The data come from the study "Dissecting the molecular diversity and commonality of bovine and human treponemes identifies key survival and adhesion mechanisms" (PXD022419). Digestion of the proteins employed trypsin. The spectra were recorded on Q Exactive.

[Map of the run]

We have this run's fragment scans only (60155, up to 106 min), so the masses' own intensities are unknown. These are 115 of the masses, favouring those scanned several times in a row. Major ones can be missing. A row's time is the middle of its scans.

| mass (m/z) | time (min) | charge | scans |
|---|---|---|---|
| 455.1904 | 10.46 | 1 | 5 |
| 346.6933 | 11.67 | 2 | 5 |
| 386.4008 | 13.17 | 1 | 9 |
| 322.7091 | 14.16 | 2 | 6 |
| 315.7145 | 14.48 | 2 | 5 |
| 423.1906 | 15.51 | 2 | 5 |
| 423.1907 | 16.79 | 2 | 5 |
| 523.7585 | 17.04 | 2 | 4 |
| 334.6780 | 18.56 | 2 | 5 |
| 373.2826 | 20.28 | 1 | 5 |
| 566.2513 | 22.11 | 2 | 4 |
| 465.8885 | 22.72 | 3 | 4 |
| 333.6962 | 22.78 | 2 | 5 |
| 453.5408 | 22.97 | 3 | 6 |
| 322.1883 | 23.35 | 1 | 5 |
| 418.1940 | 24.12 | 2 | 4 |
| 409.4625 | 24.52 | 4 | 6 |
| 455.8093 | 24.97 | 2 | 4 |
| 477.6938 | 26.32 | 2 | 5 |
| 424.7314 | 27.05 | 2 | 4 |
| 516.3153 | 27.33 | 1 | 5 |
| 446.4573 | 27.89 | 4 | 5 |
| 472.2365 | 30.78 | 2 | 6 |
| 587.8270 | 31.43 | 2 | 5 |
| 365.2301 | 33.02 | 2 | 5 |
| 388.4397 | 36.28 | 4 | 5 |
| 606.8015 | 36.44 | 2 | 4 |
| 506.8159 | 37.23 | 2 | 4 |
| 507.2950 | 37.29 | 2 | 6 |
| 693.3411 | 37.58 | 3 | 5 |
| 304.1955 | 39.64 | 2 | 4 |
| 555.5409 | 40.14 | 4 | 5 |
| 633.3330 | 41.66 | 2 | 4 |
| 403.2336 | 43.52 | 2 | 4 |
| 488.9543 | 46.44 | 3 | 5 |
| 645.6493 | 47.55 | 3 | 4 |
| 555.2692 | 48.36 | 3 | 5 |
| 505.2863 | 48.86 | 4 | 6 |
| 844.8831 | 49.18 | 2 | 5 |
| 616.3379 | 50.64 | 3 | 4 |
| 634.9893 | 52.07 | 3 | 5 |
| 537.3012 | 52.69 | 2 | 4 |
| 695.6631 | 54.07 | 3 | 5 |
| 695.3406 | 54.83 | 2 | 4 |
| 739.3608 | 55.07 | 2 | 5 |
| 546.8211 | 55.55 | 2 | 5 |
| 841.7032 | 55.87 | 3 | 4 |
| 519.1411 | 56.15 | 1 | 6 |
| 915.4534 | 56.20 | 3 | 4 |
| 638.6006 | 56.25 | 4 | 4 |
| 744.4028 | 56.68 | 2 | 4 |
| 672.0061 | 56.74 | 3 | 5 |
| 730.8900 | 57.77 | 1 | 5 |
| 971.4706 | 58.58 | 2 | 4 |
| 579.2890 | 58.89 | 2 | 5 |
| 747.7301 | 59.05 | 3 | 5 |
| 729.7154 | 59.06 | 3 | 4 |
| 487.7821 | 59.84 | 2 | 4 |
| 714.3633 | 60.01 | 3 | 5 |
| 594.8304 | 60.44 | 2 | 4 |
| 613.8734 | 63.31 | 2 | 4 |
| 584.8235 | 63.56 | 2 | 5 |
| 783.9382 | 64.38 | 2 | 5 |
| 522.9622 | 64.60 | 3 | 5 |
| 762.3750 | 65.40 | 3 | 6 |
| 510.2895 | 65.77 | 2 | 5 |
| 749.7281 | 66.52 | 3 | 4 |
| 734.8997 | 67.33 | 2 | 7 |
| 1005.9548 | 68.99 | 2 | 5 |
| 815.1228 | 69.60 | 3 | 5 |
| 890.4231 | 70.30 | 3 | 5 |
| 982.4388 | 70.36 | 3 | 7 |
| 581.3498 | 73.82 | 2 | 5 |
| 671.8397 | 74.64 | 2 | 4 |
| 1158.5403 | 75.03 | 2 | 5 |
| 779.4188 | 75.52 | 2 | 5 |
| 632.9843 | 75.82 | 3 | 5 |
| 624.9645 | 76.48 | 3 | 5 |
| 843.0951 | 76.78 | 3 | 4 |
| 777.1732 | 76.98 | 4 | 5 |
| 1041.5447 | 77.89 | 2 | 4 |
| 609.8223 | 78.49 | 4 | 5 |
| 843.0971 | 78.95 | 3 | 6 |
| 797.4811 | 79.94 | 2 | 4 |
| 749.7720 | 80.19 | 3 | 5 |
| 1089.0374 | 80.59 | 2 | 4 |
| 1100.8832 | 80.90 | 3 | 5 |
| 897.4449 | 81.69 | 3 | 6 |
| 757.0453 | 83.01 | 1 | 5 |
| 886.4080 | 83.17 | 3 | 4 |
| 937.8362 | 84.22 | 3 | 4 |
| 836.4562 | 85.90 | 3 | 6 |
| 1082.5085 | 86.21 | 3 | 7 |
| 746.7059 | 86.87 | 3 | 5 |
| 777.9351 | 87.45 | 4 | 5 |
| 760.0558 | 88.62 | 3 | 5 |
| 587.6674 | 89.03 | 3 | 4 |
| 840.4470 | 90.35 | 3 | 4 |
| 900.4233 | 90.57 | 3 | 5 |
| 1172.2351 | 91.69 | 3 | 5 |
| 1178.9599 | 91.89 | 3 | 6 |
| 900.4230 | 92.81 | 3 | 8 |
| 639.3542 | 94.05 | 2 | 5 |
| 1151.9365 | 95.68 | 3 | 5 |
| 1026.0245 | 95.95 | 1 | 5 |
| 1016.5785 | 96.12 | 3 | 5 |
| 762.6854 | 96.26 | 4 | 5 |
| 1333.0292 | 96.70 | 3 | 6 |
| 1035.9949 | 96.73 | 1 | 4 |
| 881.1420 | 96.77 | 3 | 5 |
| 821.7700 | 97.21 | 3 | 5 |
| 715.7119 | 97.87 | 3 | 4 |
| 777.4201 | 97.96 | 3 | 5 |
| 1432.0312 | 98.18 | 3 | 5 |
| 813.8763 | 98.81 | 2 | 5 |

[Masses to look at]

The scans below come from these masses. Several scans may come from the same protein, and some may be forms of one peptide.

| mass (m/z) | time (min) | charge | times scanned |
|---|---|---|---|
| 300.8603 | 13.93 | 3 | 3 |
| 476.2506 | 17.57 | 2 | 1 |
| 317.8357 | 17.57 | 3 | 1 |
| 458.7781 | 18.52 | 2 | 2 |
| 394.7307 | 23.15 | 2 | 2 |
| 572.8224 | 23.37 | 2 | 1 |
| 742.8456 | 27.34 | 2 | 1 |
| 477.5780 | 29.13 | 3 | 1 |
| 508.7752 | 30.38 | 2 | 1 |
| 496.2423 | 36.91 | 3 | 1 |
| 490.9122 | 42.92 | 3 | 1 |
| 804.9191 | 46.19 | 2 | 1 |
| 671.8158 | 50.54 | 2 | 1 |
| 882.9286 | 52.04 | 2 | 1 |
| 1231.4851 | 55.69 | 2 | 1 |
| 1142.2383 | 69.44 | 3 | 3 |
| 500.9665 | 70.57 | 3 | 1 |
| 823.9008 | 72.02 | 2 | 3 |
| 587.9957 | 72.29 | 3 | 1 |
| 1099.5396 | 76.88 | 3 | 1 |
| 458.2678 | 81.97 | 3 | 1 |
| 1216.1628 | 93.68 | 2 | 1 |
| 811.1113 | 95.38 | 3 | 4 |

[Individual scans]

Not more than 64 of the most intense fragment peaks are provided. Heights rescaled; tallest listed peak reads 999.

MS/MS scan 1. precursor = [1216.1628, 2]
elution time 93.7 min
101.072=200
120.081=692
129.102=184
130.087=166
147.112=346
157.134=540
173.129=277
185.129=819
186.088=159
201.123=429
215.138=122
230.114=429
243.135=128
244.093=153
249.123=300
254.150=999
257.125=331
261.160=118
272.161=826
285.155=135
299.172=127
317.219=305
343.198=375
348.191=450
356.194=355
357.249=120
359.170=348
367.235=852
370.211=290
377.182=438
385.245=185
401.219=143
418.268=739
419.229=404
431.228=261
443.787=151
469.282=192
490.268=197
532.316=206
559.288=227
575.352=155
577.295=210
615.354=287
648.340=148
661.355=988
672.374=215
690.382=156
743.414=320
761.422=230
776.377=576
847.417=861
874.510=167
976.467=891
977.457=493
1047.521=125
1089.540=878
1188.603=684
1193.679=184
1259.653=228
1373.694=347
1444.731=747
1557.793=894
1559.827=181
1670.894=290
Peak annotations: immonium Q 101.072 | immonium F 120.081 | y1-H2O 129.102 | y1-NH3 130.087 | y1 147.112 | a2 157.134 | internal-IS-CO 173.129 | b2 185.129 | internal-AN 186.088 | internal-IS 201.123 | internal-IE-CO 215.138 | internal-TQ 230.114 | internal-IE 243.135 | internal-NE 244.093 | internal-FT 249.123 | b3-H2O 254.150 | internal-ANA 257.125 | internal-LF 261.160 | b3 272.161 | internal-NAV 285.155 | internal-IAN 299.172 | y3 317.219 | internal-TQI 343.198 | internal-SLF 348.191 | internal-ANAV 356.194 | a4 357.249 | internal-FTQ-H2O 359.170 | b4-H2O 367.235 | internal-IANA 370.211 | internal-FTQ 377.182 | b4 385.245 | y4 418.268 | internal-LFTQ 490.268 | b5 532.316 | b6-H2O 615.354 | y6 661.355 | b7-H2O 743.414 | b7 761.422 | y7 776.377 | y8 847.417 | b8 874.510 | y9 976.467 | y10 1089.540 | y11 1188.603 | y12 1259.653 | y13 1373.694 | y14 1444.731 | y15 1557.793 | y16 1670.894
Call: AISLFTQIIANAVIEADNETGLK
P(correct): 0.99

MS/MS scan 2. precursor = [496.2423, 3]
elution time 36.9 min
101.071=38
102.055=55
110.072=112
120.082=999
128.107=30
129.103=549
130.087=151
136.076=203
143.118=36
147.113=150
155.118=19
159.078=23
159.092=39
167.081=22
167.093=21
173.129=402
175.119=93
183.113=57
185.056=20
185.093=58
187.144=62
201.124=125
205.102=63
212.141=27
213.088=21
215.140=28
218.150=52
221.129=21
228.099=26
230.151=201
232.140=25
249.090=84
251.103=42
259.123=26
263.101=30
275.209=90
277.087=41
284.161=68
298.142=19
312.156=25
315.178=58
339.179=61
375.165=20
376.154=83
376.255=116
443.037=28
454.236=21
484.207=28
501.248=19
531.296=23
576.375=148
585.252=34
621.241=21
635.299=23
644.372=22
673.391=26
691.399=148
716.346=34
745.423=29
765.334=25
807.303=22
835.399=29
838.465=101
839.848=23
Peak annotations: immonium E 102.055 | immonium F 120.082 | y1-H2O 129.103 | y1-NH3 130.087 | y1 147.113 | internal-GT 159.078 | internal-SL-CO 173.129 | internal-SL-H2O 183.113 | internal-LT-CO 187.144 | internal-SL 201.124 | internal-TK-H2O 212.141 | b2-CH4SO 213.088 | internal-LT 215.140 | internal-TK 230.151 | a2 249.090 | internal-FD 263.101 | y2 275.209 | b2 277.087 | b3-CH4SO 312.156 | b3 376.154 | y3 376.255 | b5-CH4SO 484.207 | y5 576.375 | b6-CH4SO 585.252 | y6-H2O 673.391 | y6 691.399 | y7 838.465
Call: M[Oxidation]EVDGTFDSLTKK
P(correct): 0.99

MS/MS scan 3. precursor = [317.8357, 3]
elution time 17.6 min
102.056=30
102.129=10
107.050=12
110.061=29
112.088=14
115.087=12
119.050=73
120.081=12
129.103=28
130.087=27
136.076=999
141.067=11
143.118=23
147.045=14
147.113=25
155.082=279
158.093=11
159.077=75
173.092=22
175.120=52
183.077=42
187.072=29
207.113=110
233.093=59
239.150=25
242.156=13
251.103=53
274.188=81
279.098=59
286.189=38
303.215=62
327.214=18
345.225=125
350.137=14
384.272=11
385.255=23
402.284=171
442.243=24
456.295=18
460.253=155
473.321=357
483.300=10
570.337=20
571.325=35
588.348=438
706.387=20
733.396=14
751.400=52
Peak annotations: a1 102.056 | immonium R-NH3 112.088 | y1-H2O 129.103 | y1-NH3 130.087 | immonium Y 136.076 | y1 147.113 | internal-DA-CO 159.077 | a2 173.092 | b2-H2O 183.077 | internal-DA 187.072 | internal-YD-CO 251.103 | internal-YD 279.098 | y2-NH3 286.189 | y2 303.215 | internal-AVR 327.214 | internal-AYD 350.137 | y3-H2O 384.272 | y3-NH3 385.255 | y3 402.284 | internal-DAVR 442.243 | y4-NH3 456.295 | y4 473.321 | y5-H2O 570.337 | y5-NH3 571.325 | y5 588.348 | y6-H2O 733.396
Call: EAYDAVRK
P(correct): 0.99

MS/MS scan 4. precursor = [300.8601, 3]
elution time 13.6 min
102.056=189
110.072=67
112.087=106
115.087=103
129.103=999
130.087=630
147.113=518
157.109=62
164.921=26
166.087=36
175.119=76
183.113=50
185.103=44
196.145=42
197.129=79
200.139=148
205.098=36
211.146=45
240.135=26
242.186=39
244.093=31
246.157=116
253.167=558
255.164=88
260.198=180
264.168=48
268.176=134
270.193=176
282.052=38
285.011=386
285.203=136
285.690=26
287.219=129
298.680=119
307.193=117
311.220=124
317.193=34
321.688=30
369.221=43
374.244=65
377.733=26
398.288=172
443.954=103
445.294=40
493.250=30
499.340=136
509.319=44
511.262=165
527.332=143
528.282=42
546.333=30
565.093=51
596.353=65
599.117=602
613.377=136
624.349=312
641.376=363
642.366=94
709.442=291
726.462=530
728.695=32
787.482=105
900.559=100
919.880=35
Peak annotations: immonium E 102.056 | immonium R-NH3 112.087 | y1-H2O 129.103 | y1-NH3 130.087 | y1 147.113 | y2-H2O 242.186 | b2-NH3 253.167 | b4-H2O 2+ 255.164 | y2 260.198 | b4 2+ 264.168 | b2 270.193 | b6-NH3 2+ 369.221 | y3 374.244 | b6 2+ 377.733 | b3 398.288 | a4 499.340 | b4-H2O 509.319 | b4 527.332 | a5 613.377 | b5-NH3 624.349 | b5 641.376 | y6 787.482
Call: LRKENLK
P(correct): 0.90

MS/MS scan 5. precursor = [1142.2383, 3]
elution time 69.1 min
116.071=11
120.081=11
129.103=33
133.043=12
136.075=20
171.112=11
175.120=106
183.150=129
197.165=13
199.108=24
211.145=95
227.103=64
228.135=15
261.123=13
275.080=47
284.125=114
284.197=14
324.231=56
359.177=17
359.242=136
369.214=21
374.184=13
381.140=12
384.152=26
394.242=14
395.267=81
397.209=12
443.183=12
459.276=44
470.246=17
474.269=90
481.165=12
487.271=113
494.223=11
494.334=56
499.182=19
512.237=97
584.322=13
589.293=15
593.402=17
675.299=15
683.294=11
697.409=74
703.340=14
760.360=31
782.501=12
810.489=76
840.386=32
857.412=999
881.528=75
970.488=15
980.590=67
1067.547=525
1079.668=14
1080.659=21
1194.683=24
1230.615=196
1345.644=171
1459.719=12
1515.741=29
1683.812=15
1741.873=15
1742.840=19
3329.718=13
Peak annotations: immonium C(cam) 133.043 | immonium Y 136.075 | internal-AV 171.112 | y1 175.120 | internal-IP-CO 183.150 | internal-PE-CO 199.108 | internal-IP 211.145 | internal-PE 227.103 | internal-NI 228.135 | internal-YP 261.123 | internal-NC[Carbamidomethyl] 275.080 | internal-PEG 284.125 | internal-IAV 284.197 | internal-IPI 324.231 | internal-MNI 359.177 | y3 359.242 | b3 374.184 | internal-PGND 384.152 | internal-PIIA 395.267 | internal-PEGI 397.209 | a4 459.276 | b4-NH3 470.246 | y4 474.269 | b4 487.271 | internal-PIIAV 494.334 | internal-PGNDD 499.182 | internal-PEGID 512.237 | b5 584.322 | y5 589.293 | internal-PIIAVV 593.402 | internal-PEGIDY 675.299 | b6 697.409 | y6 703.340 | y7 760.360 | a7 782.501 | b7 810.489 | y8-NH3 840.386 | y8 857.412 | b8 881.528 | y9 970.488 | b9 980.590 | y10 1067.547 | b10 1079.668 | b11 1194.683 | y11 1230.615 | y12 1345.644 | y14 1515.741
Call: KMNIPIIAVVDTNC[Carbamidomethyl]NPEGIDYPIPGNDDAIR
P(correct): 0.99

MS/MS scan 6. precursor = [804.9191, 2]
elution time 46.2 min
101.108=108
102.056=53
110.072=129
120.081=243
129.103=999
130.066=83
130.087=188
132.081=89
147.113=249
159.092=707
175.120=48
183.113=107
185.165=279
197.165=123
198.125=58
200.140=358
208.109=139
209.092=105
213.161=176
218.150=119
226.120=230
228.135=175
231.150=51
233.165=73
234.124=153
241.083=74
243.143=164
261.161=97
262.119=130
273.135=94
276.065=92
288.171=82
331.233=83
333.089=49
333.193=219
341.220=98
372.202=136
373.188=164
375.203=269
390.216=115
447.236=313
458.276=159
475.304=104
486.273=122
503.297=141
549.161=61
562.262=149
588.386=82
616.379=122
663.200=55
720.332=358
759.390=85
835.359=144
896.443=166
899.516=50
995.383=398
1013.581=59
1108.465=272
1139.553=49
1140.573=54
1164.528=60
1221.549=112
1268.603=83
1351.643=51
Peak annotations: immonium E 102.056 | immonium H 110.072 | immonium F 120.081 | y1 175.120 | a2 200.140 | b2 228.135 | b3 341.220 | y6 759.390 | y7 896.443 | y10 1139.553 | y11 1268.603
Call: NLLESGVHFGH[Oxidation]QVR
P(correct): 0.35

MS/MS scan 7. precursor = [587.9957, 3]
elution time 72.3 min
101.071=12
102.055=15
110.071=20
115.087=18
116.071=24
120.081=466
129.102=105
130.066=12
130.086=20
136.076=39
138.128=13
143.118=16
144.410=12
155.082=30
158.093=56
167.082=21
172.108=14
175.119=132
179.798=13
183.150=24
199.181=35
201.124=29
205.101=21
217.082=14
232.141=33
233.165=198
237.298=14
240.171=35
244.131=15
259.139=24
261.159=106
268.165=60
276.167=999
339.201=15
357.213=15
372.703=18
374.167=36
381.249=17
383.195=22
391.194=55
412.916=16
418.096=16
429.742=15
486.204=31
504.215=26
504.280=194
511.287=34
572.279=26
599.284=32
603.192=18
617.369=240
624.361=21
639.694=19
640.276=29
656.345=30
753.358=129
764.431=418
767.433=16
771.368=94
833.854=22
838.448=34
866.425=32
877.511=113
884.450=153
Peak annotations: a1 102.055 | immonium F 120.081 | internal-PG 155.082 | y1-NH3 158.093 | y1 175.119 | internal-DT 217.082 | internal-IF-CO 233.165 | y4-NH3 2+ 244.131 | y2-NH3 259.139 | internal-IF 261.159 | internal-LPG 268.165 | y2 276.167 | internal-KDL 357.213 | y3-NH3 374.167 | internal-LPGI 381.249 | internal-DLPG 383.195 | y3 391.194 | b4-H2O 486.204 | b4 504.215 | y4 504.280 | b5-H2O 599.284 | y5 617.369 | b7-H2O 753.358 | y6 764.431 | b7 771.368 | y7 877.511 | b8 884.450
Call: EMKDLPGIIFIIDTR via the M+1 peak
P(correct): 0.85
Runners-up: EMKDLPGILFIIDTR via the M+1 peak, probability 0.15
I/L variants: identical fragment masses.

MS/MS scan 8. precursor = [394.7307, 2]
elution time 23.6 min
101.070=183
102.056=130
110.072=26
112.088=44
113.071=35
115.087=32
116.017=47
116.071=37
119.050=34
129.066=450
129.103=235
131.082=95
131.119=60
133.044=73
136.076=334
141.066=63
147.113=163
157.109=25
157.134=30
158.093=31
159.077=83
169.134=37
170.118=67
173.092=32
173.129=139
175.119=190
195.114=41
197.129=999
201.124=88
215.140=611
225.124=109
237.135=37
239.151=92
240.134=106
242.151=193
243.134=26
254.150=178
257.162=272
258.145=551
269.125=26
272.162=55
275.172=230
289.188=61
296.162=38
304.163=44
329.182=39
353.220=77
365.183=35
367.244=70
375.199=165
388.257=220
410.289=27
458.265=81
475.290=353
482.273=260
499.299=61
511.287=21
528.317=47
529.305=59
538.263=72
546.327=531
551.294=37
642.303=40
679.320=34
Peak annotations: immonium Q 101.070 | a1 102.056 | y1-H2O 129.103 | y1 147.113 | a2 215.140 | b2-H2O 225.124 | b2 243.134 | internal-IAS-H2O 254.150 | y2-H2O 257.162 | y2-NH3 258.145 | internal-IAS 272.162 | y2 275.172 | b3-H2O 296.162 | internal-SLQ 329.182 | y3 388.257 | y4-NH3 458.265 | y4 475.290 | y5-H2O 528.317 | y5-NH3 529.305 | y5 546.327
Call: EIASLQK
P(correct): 0.99
Probably co-isolated: RPIDC[Carbamidomethyl]YAER (3+, m/z 393.86): y1 175.119 | y2 304.163 | b3 367.244 | y3 375.199 | b4 482.273 | y4 538.263 | b5 642.303

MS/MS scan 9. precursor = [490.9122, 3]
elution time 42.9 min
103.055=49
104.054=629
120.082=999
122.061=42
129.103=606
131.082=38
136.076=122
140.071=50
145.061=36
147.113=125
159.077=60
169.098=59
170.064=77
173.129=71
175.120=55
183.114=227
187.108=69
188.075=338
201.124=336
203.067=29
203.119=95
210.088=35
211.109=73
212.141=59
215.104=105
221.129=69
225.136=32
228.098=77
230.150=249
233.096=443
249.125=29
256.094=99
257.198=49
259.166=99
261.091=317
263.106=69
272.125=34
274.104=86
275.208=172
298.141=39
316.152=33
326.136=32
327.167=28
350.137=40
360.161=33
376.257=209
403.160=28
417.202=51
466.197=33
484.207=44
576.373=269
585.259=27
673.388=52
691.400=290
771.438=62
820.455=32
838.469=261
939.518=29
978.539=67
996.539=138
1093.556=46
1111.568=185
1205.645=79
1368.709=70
Compared with scan 2, the neutral mass is about 15.99 Da lighter. Recurring here: that scan's y1, y2, y3, y5, y6 and y7. Moved by the same mass: scan 2's b2 to 261.091, b3 to 360.161.
Peak annotations: immonium M 104.054 | immonium F 120.082 | y1-H2O 129.103 | internal-GT-CO 131.082 | y1 147.113 | internal-GT 159.077 | internal-SL-CO 173.129 | internal-SL-H2O 183.114 | internal-VD-CO 187.108 | internal-SL 201.124 | internal-DS 203.067 | internal-TK-H2O 212.141 | internal-VD 215.104 | internal-TF-CO 221.129 | internal-TK 230.150 | a2 233.096 | internal-TF 249.125 | internal-DGT-H2O 256.094 | y2-H2O 257.198 | b2 261.091 | internal-FD 263.106 | internal-VDG 272.125 | internal-DGT 274.104 | y2 275.208 | internal-DSL-H2O 298.141 | internal-DSL 316.152 | internal-FDS 350.137 | b3 360.161 | y3 376.257 | internal-DSLT 417.202 | y5 576.373 | y6-H2O 673.388 | y6 691.400 | y7-H2O 820.455 | y7 838.469 | y8 939.518 | y9 996.539 | y10-H2O 1093.556 | y10 1111.568
Call: MEVDGTFDSLTKK
P(correct): 0.99

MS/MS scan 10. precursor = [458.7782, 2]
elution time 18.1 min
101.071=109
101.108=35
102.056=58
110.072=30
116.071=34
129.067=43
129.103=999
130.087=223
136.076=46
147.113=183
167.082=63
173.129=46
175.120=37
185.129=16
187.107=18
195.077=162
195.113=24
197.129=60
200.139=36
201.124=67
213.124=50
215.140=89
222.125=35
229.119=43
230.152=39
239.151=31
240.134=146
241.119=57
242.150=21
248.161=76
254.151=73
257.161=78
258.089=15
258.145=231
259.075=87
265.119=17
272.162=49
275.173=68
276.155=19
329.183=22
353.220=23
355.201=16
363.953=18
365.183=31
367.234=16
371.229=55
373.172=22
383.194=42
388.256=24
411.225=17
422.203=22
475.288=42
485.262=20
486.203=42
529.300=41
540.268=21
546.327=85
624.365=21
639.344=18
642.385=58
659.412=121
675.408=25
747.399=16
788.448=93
Against scan 8, the neutral mass is about 128.10 Da heavier. Recurring here: scan 8's y1, y2, y3, y4 and y5. Moved by the same mass: that scan's b2 to 371.229 (b3 here).
Peak annotations: immonium Q 101.071 | a1 101.108 | immonium E 102.056 | y1-H2O 129.103 | y1-NH3 130.087 | y1 147.113 | b4-NH3 2+ 213.124 | a2 230.152 | b2-H2O 240.134 | b2-NH3 241.119 | internal-IAS-H2O 254.151 | y2-H2O 257.161 | b2 258.145 | internal-IAS 272.162 | y2 275.173 | internal-SLQ 329.183 | b3-H2O 353.220 | b3 371.229 | y3 388.256 | y4 475.288 | b5 529.300 | y5 546.327 | b6-H2O 624.365 | b6 642.385 | y6 659.412 | y7 788.448
Call: KEIASLQK
P(correct): 0.99

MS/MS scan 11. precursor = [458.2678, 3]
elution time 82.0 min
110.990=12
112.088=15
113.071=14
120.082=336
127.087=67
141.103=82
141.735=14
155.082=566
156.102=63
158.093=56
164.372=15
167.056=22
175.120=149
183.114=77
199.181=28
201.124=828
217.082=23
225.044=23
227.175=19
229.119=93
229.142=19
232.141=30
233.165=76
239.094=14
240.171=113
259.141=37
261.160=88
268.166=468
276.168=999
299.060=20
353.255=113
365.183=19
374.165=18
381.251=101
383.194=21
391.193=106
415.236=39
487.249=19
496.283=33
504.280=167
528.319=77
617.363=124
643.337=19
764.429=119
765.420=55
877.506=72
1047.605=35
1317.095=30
Peak annotations: immonium R-NH3 112.088 | immonium F 120.082 | internal-PG-CO 127.087 | internal-PG 155.082 | y1-NH3 158.093 | y1 175.120 | internal-II-CO 199.181 | a2 201.124 | internal-DT 217.082 | internal-II 227.175 | b2 229.119 | internal-IF-CO 233.165 | y2-NH3 259.141 | internal-IF 261.160 | internal-LPG 268.166 | y2 276.168 | b4-H2O 365.183 | y3-NH3 374.165 | internal-LPGI 381.251 | b4 383.194 | y3 391.193 | y4-NH3 487.249 | b5 496.283 | y4 504.280 | internal-PGIIF 528.319 | y5 617.363 | y6 764.429 | y7 877.506 | y9 1047.605
Call: DLPGIIFIIDTR
P(correct): 0.70
Runners-up: DLPGILFIIDTR, probability 0.25
I/L variants: identical fragment masses.

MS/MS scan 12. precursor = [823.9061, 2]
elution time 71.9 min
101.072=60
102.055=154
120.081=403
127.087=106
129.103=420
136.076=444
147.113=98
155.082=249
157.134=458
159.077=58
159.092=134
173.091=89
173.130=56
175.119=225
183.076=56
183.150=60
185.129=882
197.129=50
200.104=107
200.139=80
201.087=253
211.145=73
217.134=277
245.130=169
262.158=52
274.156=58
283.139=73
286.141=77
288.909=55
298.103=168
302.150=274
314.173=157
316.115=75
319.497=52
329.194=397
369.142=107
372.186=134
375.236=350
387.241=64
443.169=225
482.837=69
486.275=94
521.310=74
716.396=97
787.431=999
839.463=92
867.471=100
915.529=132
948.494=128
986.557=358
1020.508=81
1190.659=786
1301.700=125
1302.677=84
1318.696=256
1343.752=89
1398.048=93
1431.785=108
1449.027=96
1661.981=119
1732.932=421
Peak annotations: no assignments
Call: no reliable match
A peptide near this m/z would explain some peaks: LAEADAYGPFLQGFAKPLSDLSR (3+, m/z 822.76): y1 175.119 | b2 185.129 | b3 314.173 | y3 375.236 | y7 787.431 | y8 915.529 | y9 986.557 | y11 1190.659 | y16 1732.932

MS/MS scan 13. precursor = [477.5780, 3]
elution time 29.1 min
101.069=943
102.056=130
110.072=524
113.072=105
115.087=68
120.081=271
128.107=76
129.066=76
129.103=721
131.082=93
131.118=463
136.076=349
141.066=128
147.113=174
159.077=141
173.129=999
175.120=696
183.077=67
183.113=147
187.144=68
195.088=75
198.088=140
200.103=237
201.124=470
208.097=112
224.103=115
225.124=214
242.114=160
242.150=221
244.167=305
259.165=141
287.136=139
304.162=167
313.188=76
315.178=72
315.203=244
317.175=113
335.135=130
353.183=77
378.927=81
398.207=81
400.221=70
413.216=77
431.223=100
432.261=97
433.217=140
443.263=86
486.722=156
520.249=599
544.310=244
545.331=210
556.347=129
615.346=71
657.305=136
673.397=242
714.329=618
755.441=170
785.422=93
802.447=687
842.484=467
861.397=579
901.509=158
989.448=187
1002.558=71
Peak annotations: immonium H 110.072 | immonium F 120.081 | y1 175.120 | b2-NH3 225.124 | b2 242.150 | y4 433.217 | y9-NH3 2+ 486.722 | y5 520.249 | y6 657.305 | y7 714.329 | y8 861.397 | y9 989.448
Call: IQSLQFGHSSGNR
P(correct): 0.99
Probably co-isolated: ISAQIQAPK (2+, m/z 478.28): y1 147.113 | b2 201.124 | y2 244.167 | y3 315.203 | b4 400.221 | y4 443.263 | y5 556.347 | y7 755.441

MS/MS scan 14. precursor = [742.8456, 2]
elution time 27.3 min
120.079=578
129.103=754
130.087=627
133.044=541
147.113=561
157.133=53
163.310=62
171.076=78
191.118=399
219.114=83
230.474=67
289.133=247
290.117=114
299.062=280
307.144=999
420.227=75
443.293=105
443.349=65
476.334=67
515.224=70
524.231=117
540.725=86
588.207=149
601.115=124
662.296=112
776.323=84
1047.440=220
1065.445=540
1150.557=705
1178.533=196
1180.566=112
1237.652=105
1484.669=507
Peak annotations: immonium F 120.079 | y1-H2O 129.103 | y1-NH3 130.087 | immonium C(cam) 133.044 | y1 147.113 | a2 191.118 | b2 219.114 | y2-H2O 289.133 | y2-NH3 290.117 | y2 307.144 | y3 420.227 | b10-H2O 2+ 524.231 | b6 662.296 | b7 776.323 | b10-H2O 1047.440 | b10 1065.445 | a11 1150.557 | b11 1178.533
Call: AFGDRDNTTSLC[Carbamidomethyl]K
P(correct): 0.99

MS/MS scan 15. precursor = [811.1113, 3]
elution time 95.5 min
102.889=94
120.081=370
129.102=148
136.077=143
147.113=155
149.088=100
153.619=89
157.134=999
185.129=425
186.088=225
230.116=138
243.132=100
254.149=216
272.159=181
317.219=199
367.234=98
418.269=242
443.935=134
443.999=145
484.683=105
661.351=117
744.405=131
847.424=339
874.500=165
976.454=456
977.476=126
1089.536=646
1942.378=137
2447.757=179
Same neutral mass as scan 1, at another charge, but 2 min later. The peaks in common include that scan's b8, y1, y3, y4, y6, y8, y9 and y10.
Peak annotations: immonium F 120.081 | y1-H2O 129.102 | y1 147.113 | a2 157.134 | b2 185.129 | internal-AN 186.088 | internal-TQ 230.116 | internal-IE 243.132 | b3-H2O 254.149 | b3 272.159 | y3 317.219 | b4-H2O 367.234 | y4 418.269 | y6 661.351 | b7-NH3 744.405 | y8 847.424 | b8 874.500 | y9 976.454 | y10 1089.536
Call: AISLFTQIIANAVIEADNETGLK
P(correct): 0.90

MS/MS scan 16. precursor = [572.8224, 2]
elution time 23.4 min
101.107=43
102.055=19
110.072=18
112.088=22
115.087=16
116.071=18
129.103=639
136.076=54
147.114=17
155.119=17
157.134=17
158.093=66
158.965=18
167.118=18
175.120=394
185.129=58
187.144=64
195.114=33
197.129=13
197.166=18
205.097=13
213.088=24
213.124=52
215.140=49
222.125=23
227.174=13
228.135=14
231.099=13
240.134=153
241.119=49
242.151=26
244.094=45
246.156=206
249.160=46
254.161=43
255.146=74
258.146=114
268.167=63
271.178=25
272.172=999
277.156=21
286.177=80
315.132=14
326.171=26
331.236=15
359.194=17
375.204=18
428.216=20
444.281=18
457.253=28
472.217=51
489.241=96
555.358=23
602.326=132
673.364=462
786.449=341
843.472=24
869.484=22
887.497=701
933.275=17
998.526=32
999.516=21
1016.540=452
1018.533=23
Peak annotations: a1 101.107 | immonium E 102.055 | immonium R-NH3 112.088 | internal-IA-CO 157.134 | y1-NH3 158.093 | y1 175.120 | internal-IA 185.129 | internal-TI-CO 187.144 | internal-TI-H2O 197.129 | internal-ET-H2O 213.088 | internal-TI 215.140 | internal-IN 228.135 | internal-ET 231.099 | b2-H2O 240.134 | b2-NH3 241.119 | internal-NE 244.094 | y2 246.156 | b2 258.146 | internal-TIA-H2O 268.167 | internal-TIA 286.177 | internal-NEA 315.132 | b3 359.194 | internal-AINE 428.216 | y4-NH3 472.217 | y4 489.241 | y5 602.326 | y6 673.364 | y7 786.449 | y8-H2O 869.484 | y8 887.497 | y9-H2O 998.526 | y9-NH3 999.516 | y9 1016.540
Call: KETIAINEAR
P(correct): 0.99

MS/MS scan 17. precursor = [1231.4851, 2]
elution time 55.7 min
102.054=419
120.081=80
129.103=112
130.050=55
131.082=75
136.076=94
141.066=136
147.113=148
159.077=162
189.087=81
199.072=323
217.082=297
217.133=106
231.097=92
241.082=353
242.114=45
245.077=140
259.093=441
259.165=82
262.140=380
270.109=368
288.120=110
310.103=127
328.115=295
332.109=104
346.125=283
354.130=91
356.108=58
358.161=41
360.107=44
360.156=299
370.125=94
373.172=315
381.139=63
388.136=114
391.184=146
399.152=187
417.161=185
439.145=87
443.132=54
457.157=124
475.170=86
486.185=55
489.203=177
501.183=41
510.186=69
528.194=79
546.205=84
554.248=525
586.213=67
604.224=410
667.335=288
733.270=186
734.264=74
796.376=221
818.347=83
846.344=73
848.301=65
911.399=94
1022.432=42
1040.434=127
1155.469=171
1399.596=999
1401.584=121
Peak annotations: immonium E 102.054 | immonium F 120.081 | y1-H2O 129.103 | a2 131.082 | immonium Y 136.076 | b2-H2O 141.066 | y1 147.113 | b2 159.077 | internal-SE-CO 189.087 | internal-SE-H2O 199.072 | internal-SE 217.082 | internal-EE-CO 231.097 | internal-EE-H2O 241.082 | internal-ED 245.077 | internal-EE 259.093 | y2 262.140 | b3-H2O 270.109 | b3 288.120 | internal-SEE-H2O 328.115 | internal-SED 332.109 | internal-SEE 346.125 | internal-DEL 358.161 | internal-DED 360.107 | internal-DPF 360.156 | internal-EEE-H2O 370.125 | y3-H2O 373.172 | internal-EEE 388.136 | y3 391.184 | b4-H2O 399.152 | b4 417.161 | internal-SEEE 475.170 | b5-H2O 528.194 | b5 546.205 | y4 554.248 | internal-PFDED 604.224 | y5 667.335 | internal-PFDEDE 733.270 | y6 796.376 | y7 911.399 | y8-H2O 1022.432 | y8 1040.434 | y9 1155.469 | y11 1399.596
Call: ASEEESEDADPFDEDELYEDK
P(correct): 0.99

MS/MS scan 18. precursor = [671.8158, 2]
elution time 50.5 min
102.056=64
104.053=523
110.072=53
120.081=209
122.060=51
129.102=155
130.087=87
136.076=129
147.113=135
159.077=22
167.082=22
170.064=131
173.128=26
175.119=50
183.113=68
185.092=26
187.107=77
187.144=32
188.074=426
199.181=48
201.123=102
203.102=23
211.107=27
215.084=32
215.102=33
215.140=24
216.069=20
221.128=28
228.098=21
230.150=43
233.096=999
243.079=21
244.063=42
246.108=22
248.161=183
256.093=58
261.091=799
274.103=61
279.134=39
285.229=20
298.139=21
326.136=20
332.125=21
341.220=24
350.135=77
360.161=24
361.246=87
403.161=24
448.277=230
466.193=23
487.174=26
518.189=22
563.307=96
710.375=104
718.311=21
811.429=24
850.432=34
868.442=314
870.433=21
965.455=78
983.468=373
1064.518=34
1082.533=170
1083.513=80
Compared with scan 9, the neutral mass is about 128.10 Da lighter. Shared peaks include scan 9's b2, b3 and y1. Shifted by that mass: that scan's y3 to 248.161 (y2 here), y5 to 448.277 (y4 here), y6 to 563.307 (y5 here), y7 to 710.375 (y6 here), y8 to 811.429 (y7 here).
Peak annotations: immonium E 102.056 | immonium M 104.053 | immonium F 120.081 | y1-H2O 129.102 | y1-NH3 130.087 | y1 147.113 | internal-GT 159.077 | internal-SL-CO 173.128 | internal-SL-H2O 183.113 | internal-VD-CO 187.107 | internal-LT-CO 187.144 | internal-SL 201.123 | internal-VD 215.102 | internal-LT 215.140 | y2-H2O 230.150 | a2 233.096 | b2-H2O 243.079 | y2 248.161 | internal-DGT-H2O 256.093 | b2 261.091 | internal-DGT 274.103 | internal-FDS-H2O 332.125 | internal-FDS 350.135 | b3 360.161 | y3 361.246 | y4 448.277 | y5 563.307 | y6 710.375 | y7 811.429 | y8-H2O 850.432 | y8 868.442 | y9-H2O 965.455 | y9 983.468 | y10-H2O 1064.518 | y10 1082.533
Call: MEVDGTFDSLTK
P(correct): 0.99

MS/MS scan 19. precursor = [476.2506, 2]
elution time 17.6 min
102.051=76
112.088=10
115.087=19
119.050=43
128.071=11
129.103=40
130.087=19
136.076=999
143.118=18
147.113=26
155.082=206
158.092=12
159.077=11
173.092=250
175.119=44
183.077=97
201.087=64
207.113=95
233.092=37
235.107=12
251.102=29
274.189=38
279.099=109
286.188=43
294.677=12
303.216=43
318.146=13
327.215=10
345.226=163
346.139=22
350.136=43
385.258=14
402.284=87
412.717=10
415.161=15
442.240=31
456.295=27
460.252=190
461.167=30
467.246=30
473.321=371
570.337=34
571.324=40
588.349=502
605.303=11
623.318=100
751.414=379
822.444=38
The same neutral mass as scan 3, in a different charge state and at about the same time. Shared peaks include scan 3's y1, y2, y3, y4 and y5.
Peak annotations: immonium R-NH3 112.088 | y1-H2O 129.103 | y1-NH3 130.087 | immonium Y 136.076 | y1 147.113 | a2 173.092 | b2-H2O 183.077 | b2 201.087 | internal-AY-CO 207.113 | internal-AY 235.107 | internal-YD-CO 251.102 | internal-YD 279.099 | y2-NH3 286.188 | y5 2+ 294.677 | y2 303.216 | internal-AVR 327.215 | b3-H2O 346.139 | internal-AYD 350.136 | y3-NH3 385.258 | y3 402.284 | internal-DAVR 442.240 | y4-NH3 456.295 | b4-H2O 461.167 | parent-H2O 2+ 467.246 | y4 473.321 | y5-H2O 570.337 | y5-NH3 571.324 | y5 588.349 | y6 751.414 | y7 822.444
Call: EAYDAVRK
P(correct): 0.99

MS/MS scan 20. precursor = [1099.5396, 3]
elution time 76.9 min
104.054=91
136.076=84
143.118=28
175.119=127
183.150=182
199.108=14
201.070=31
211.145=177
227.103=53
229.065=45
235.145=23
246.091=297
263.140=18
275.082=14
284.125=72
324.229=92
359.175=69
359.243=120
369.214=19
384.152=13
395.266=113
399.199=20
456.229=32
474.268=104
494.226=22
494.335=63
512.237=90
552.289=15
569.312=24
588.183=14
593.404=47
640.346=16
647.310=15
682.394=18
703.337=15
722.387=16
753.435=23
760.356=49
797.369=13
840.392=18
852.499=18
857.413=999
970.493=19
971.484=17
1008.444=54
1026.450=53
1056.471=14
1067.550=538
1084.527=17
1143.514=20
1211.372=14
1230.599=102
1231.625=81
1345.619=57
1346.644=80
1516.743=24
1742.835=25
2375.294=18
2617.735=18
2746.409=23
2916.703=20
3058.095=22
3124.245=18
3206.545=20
Compared with scan 5, this peptide measures about 128.10 Da lighter. The peaks in common include scan 5's y3, y4, y6, y7, y8, y9, y10 and y11. Shifted by that mass: that scan's b3 to 246.091 (b2 here), b4 to 359.175 (b3 here), b5 to 456.229 (b4 here), b6 to 569.312 (b5 here), b7 to 682.394 (b6 here).
Peak annotations: immonium M 104.054 | immonium Y 136.076 | y1 175.119 | internal-IP-CO 183.150 | internal-PE-CO 199.108 | internal-IP 211.145 | internal-PE 227.103 | b2-NH3 229.065 | b2 246.091 | internal-NC[Carbamidomethyl] 275.082 | internal-PEG 284.125 | internal-IPI 324.229 | b3 359.175 | y3 359.243 | internal-PGND 384.152 | internal-PIIA 395.266 | b4 456.229 | y4 474.268 | internal-PIIAV 494.335 | internal-PEGID 512.237 | b5-NH3 552.289 | b5 569.312 | internal-PIIAVV 593.404 | b6 682.394 | y6 703.337 | b7 753.435 | y7 760.356 | y8-NH3 840.392 | b8 852.499 | y8 857.413 | y9 970.493 | y19-H2O 2+ 1056.471 | y10 1067.550 | y11 1230.599
Call: MNIPIIAVVDTNC[Carbamidomethyl]NPEGIDYPIPGNDDAIR
P(correct): 0.99

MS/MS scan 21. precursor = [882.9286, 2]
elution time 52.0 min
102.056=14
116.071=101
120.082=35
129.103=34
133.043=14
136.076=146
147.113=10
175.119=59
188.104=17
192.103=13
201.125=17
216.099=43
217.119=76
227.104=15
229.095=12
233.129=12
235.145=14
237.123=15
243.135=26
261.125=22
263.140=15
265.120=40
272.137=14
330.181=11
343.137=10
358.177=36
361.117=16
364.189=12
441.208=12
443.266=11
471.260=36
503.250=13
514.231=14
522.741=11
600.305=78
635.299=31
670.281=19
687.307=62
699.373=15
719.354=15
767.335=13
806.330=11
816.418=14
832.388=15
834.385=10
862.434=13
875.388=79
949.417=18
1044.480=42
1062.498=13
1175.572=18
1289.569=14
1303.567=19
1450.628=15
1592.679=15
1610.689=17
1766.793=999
Peak annotations: immonium E 102.056 | y1 116.071 | immonium Y 136.076 | a2 188.104 | b2 216.099 | y2 217.119 | internal-PPY 358.177 | internal-VYT 364.189 | b8 2+ 441.208 | internal-PPYI 471.260 | internal-PYIE 503.250 | b9-NH3 2+ 514.231 | b9 2+ 522.741 | internal-PPYIE 600.305 | b11-NH3 2+ 635.299 | b6-NH3 670.281 | b6 687.307 | internal-PPYIEV 699.373 | b7-NH3 767.335 | b9 1044.480 | y10-NH3 1175.572
Call: NTDKNNPPYIEVYTP
P(correct): 0.90

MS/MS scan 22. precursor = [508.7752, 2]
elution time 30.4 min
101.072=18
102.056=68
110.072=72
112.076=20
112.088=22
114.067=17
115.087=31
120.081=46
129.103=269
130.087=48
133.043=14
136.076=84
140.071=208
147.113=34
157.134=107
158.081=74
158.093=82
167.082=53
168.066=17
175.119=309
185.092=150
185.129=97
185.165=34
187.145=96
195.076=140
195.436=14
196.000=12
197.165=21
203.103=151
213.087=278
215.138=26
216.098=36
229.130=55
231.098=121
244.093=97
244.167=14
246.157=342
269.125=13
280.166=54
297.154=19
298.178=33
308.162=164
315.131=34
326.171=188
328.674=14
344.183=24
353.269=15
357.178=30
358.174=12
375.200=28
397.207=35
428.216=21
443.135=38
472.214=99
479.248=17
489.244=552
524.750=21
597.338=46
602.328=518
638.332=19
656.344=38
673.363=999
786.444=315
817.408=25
Compared with scan 16, this peptide measures about 128.09 Da lighter. The peaks in common include scan 16's y1, y2, y4, y5, y6 and y7. Moved by the same mass: that scan's b3 to 231.098 (b2 here).
Peak annotations: a1 102.056 | immonium R-NH3 112.088 | internal-IA-CO 157.134 | y1-NH3 158.093 | y1 175.119 | internal-IA 185.129 | internal-TI-CO 187.145 | a2 203.103 | b2-H2O 213.087 | internal-TI 215.138 | internal-NE-CO 216.098 | y2-NH3 229.130 | b2 231.098 | internal-NE 244.093 | y2 246.157 | internal-NEA 315.131 | b3-H2O 326.171 | y6-NH3 2+ 328.674 | b3 344.183 | internal-INE 357.178 | y3-NH3 358.174 | y3 375.200 | b4-H2O 397.207 | internal-AINE 428.216 | y4-NH3 472.214 | y4 489.244 | y5 602.328 | y6-NH3 656.344 | y6 673.363 | y7 786.444
Call: ETIAINEAR
P(correct): 0.99

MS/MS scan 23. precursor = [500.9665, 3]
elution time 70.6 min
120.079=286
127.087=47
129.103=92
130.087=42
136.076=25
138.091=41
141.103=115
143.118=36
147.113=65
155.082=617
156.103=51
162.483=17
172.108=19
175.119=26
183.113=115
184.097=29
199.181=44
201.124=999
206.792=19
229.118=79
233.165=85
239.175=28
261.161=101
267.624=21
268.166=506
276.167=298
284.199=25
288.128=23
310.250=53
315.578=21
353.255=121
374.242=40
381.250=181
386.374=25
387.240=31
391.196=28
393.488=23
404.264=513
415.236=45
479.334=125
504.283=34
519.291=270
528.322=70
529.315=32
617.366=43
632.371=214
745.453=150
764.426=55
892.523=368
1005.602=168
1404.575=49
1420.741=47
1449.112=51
Peak annotations: immonium F 120.079 | internal-PG-CO 127.087 | y1-H2O 129.103 | y1-NH3 130.087 | y1 147.113 | internal-PG 155.082 | a2 201.124 | b2 229.118 | internal-IF-CO 233.165 | internal-IF 261.161 | internal-LPG 268.166 | internal-GII 284.199 | internal-IIF 374.242 | internal-LPGI 381.250 | y3-NH3 387.240 | y3 404.264 | y4 519.291 | internal-PGIIF 528.322 | y5 632.371 | y6 745.453 | y7 892.523 | y8 1005.602
Call: DLPGIIFIIDTRK
P(correct): 0.70
Runners-up: DLPGILFIIDTRK, probability 0.25
I/L variants: identical fragment masses.

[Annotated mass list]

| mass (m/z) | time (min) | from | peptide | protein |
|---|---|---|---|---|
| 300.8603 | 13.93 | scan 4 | LRKENLK | pgcA |
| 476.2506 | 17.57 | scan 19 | EAYDAVRK | rpsB |
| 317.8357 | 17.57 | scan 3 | EAYDAVRK | rpsB |
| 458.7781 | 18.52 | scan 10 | KEIASLQK | rpsB |
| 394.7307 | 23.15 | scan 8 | EIASLQK | rpsB |
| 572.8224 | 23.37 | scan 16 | KETIAINEAR | rpsB |
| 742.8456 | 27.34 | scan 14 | AFGDRDNTTSLC[Carbamidomethyl]K | Leucine-rich repeat domain-containing protein (A0A0B7GX04) |
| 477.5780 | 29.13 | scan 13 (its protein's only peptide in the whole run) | IQSLQFGHSSGNR | DUF4340 domain-containing protein (A0A0B7GZ54) (rests on one peptide) |
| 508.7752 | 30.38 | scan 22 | ETIAINEAR | rpsB |
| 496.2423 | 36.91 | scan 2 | M[Oxidation]EVDGTFDSLTKK | rpsB |
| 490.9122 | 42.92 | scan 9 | MEVDGTFDSLTKK | rpsB |
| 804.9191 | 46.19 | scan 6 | NLLESGVHFGH[Oxidation]QVR (only a guess) | rpsB, if the peptide is right |
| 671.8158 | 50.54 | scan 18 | MEVDGTFDSLTK | rpsB |
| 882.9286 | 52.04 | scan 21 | NTDKNNPPYIEVYTP | Leucine-rich repeat domain-containing protein (A0A0B7GX04) |
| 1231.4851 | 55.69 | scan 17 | ASEEESEDADPFDEDELYEDK | rpsB |
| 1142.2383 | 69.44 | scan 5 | KMNIPIIAVVDTNC[Carbamidomethyl]NPEGIDYPIPGNDDAIR | rpsB |
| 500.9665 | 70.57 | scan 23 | DLPGIIFIIDTRK (I or L uncertain) | rpsB |
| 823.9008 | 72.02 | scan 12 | no label | - |
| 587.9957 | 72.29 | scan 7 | EMKDLPGIIFIIDTR via the M+1 peak | rpsB |
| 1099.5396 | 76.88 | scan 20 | MNIPIIAVVDTNC[Carbamidomethyl]NPEGIDYPIPGNDDAIR | rpsB |
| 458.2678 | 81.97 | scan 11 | DLPGIIFIIDTR (I or L uncertain) | rpsB |
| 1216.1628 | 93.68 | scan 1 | AISLFTQIIANAVIEADNETGLK | rpsB |
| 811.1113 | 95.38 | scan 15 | AISLFTQIIANAVIEADNETGLK | rpsB |

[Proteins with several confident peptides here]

- Scans 1, 2, 3, 5, 7, 8, 9, 10, 11, 15, 16, 17, 18, 19, 20, 22 and 23: 14 peptides of Small ribosomal subunit protein uS2 (rpsB, A0A0B7GX46, Treponema phagedenis). These scans cover residues 52-59, 120-139, 153-231 and 272-292 of its 292 residues. Scan 6 may belong here too.
- Scans 14 and 21: 2 peptides of Leucine-rich repeat domain-containing protein (TPHV1_60026, A0A0B7GX04, Treponema phagedenis). These scans cover residues 374-386 and 407-421 of its 421 residues.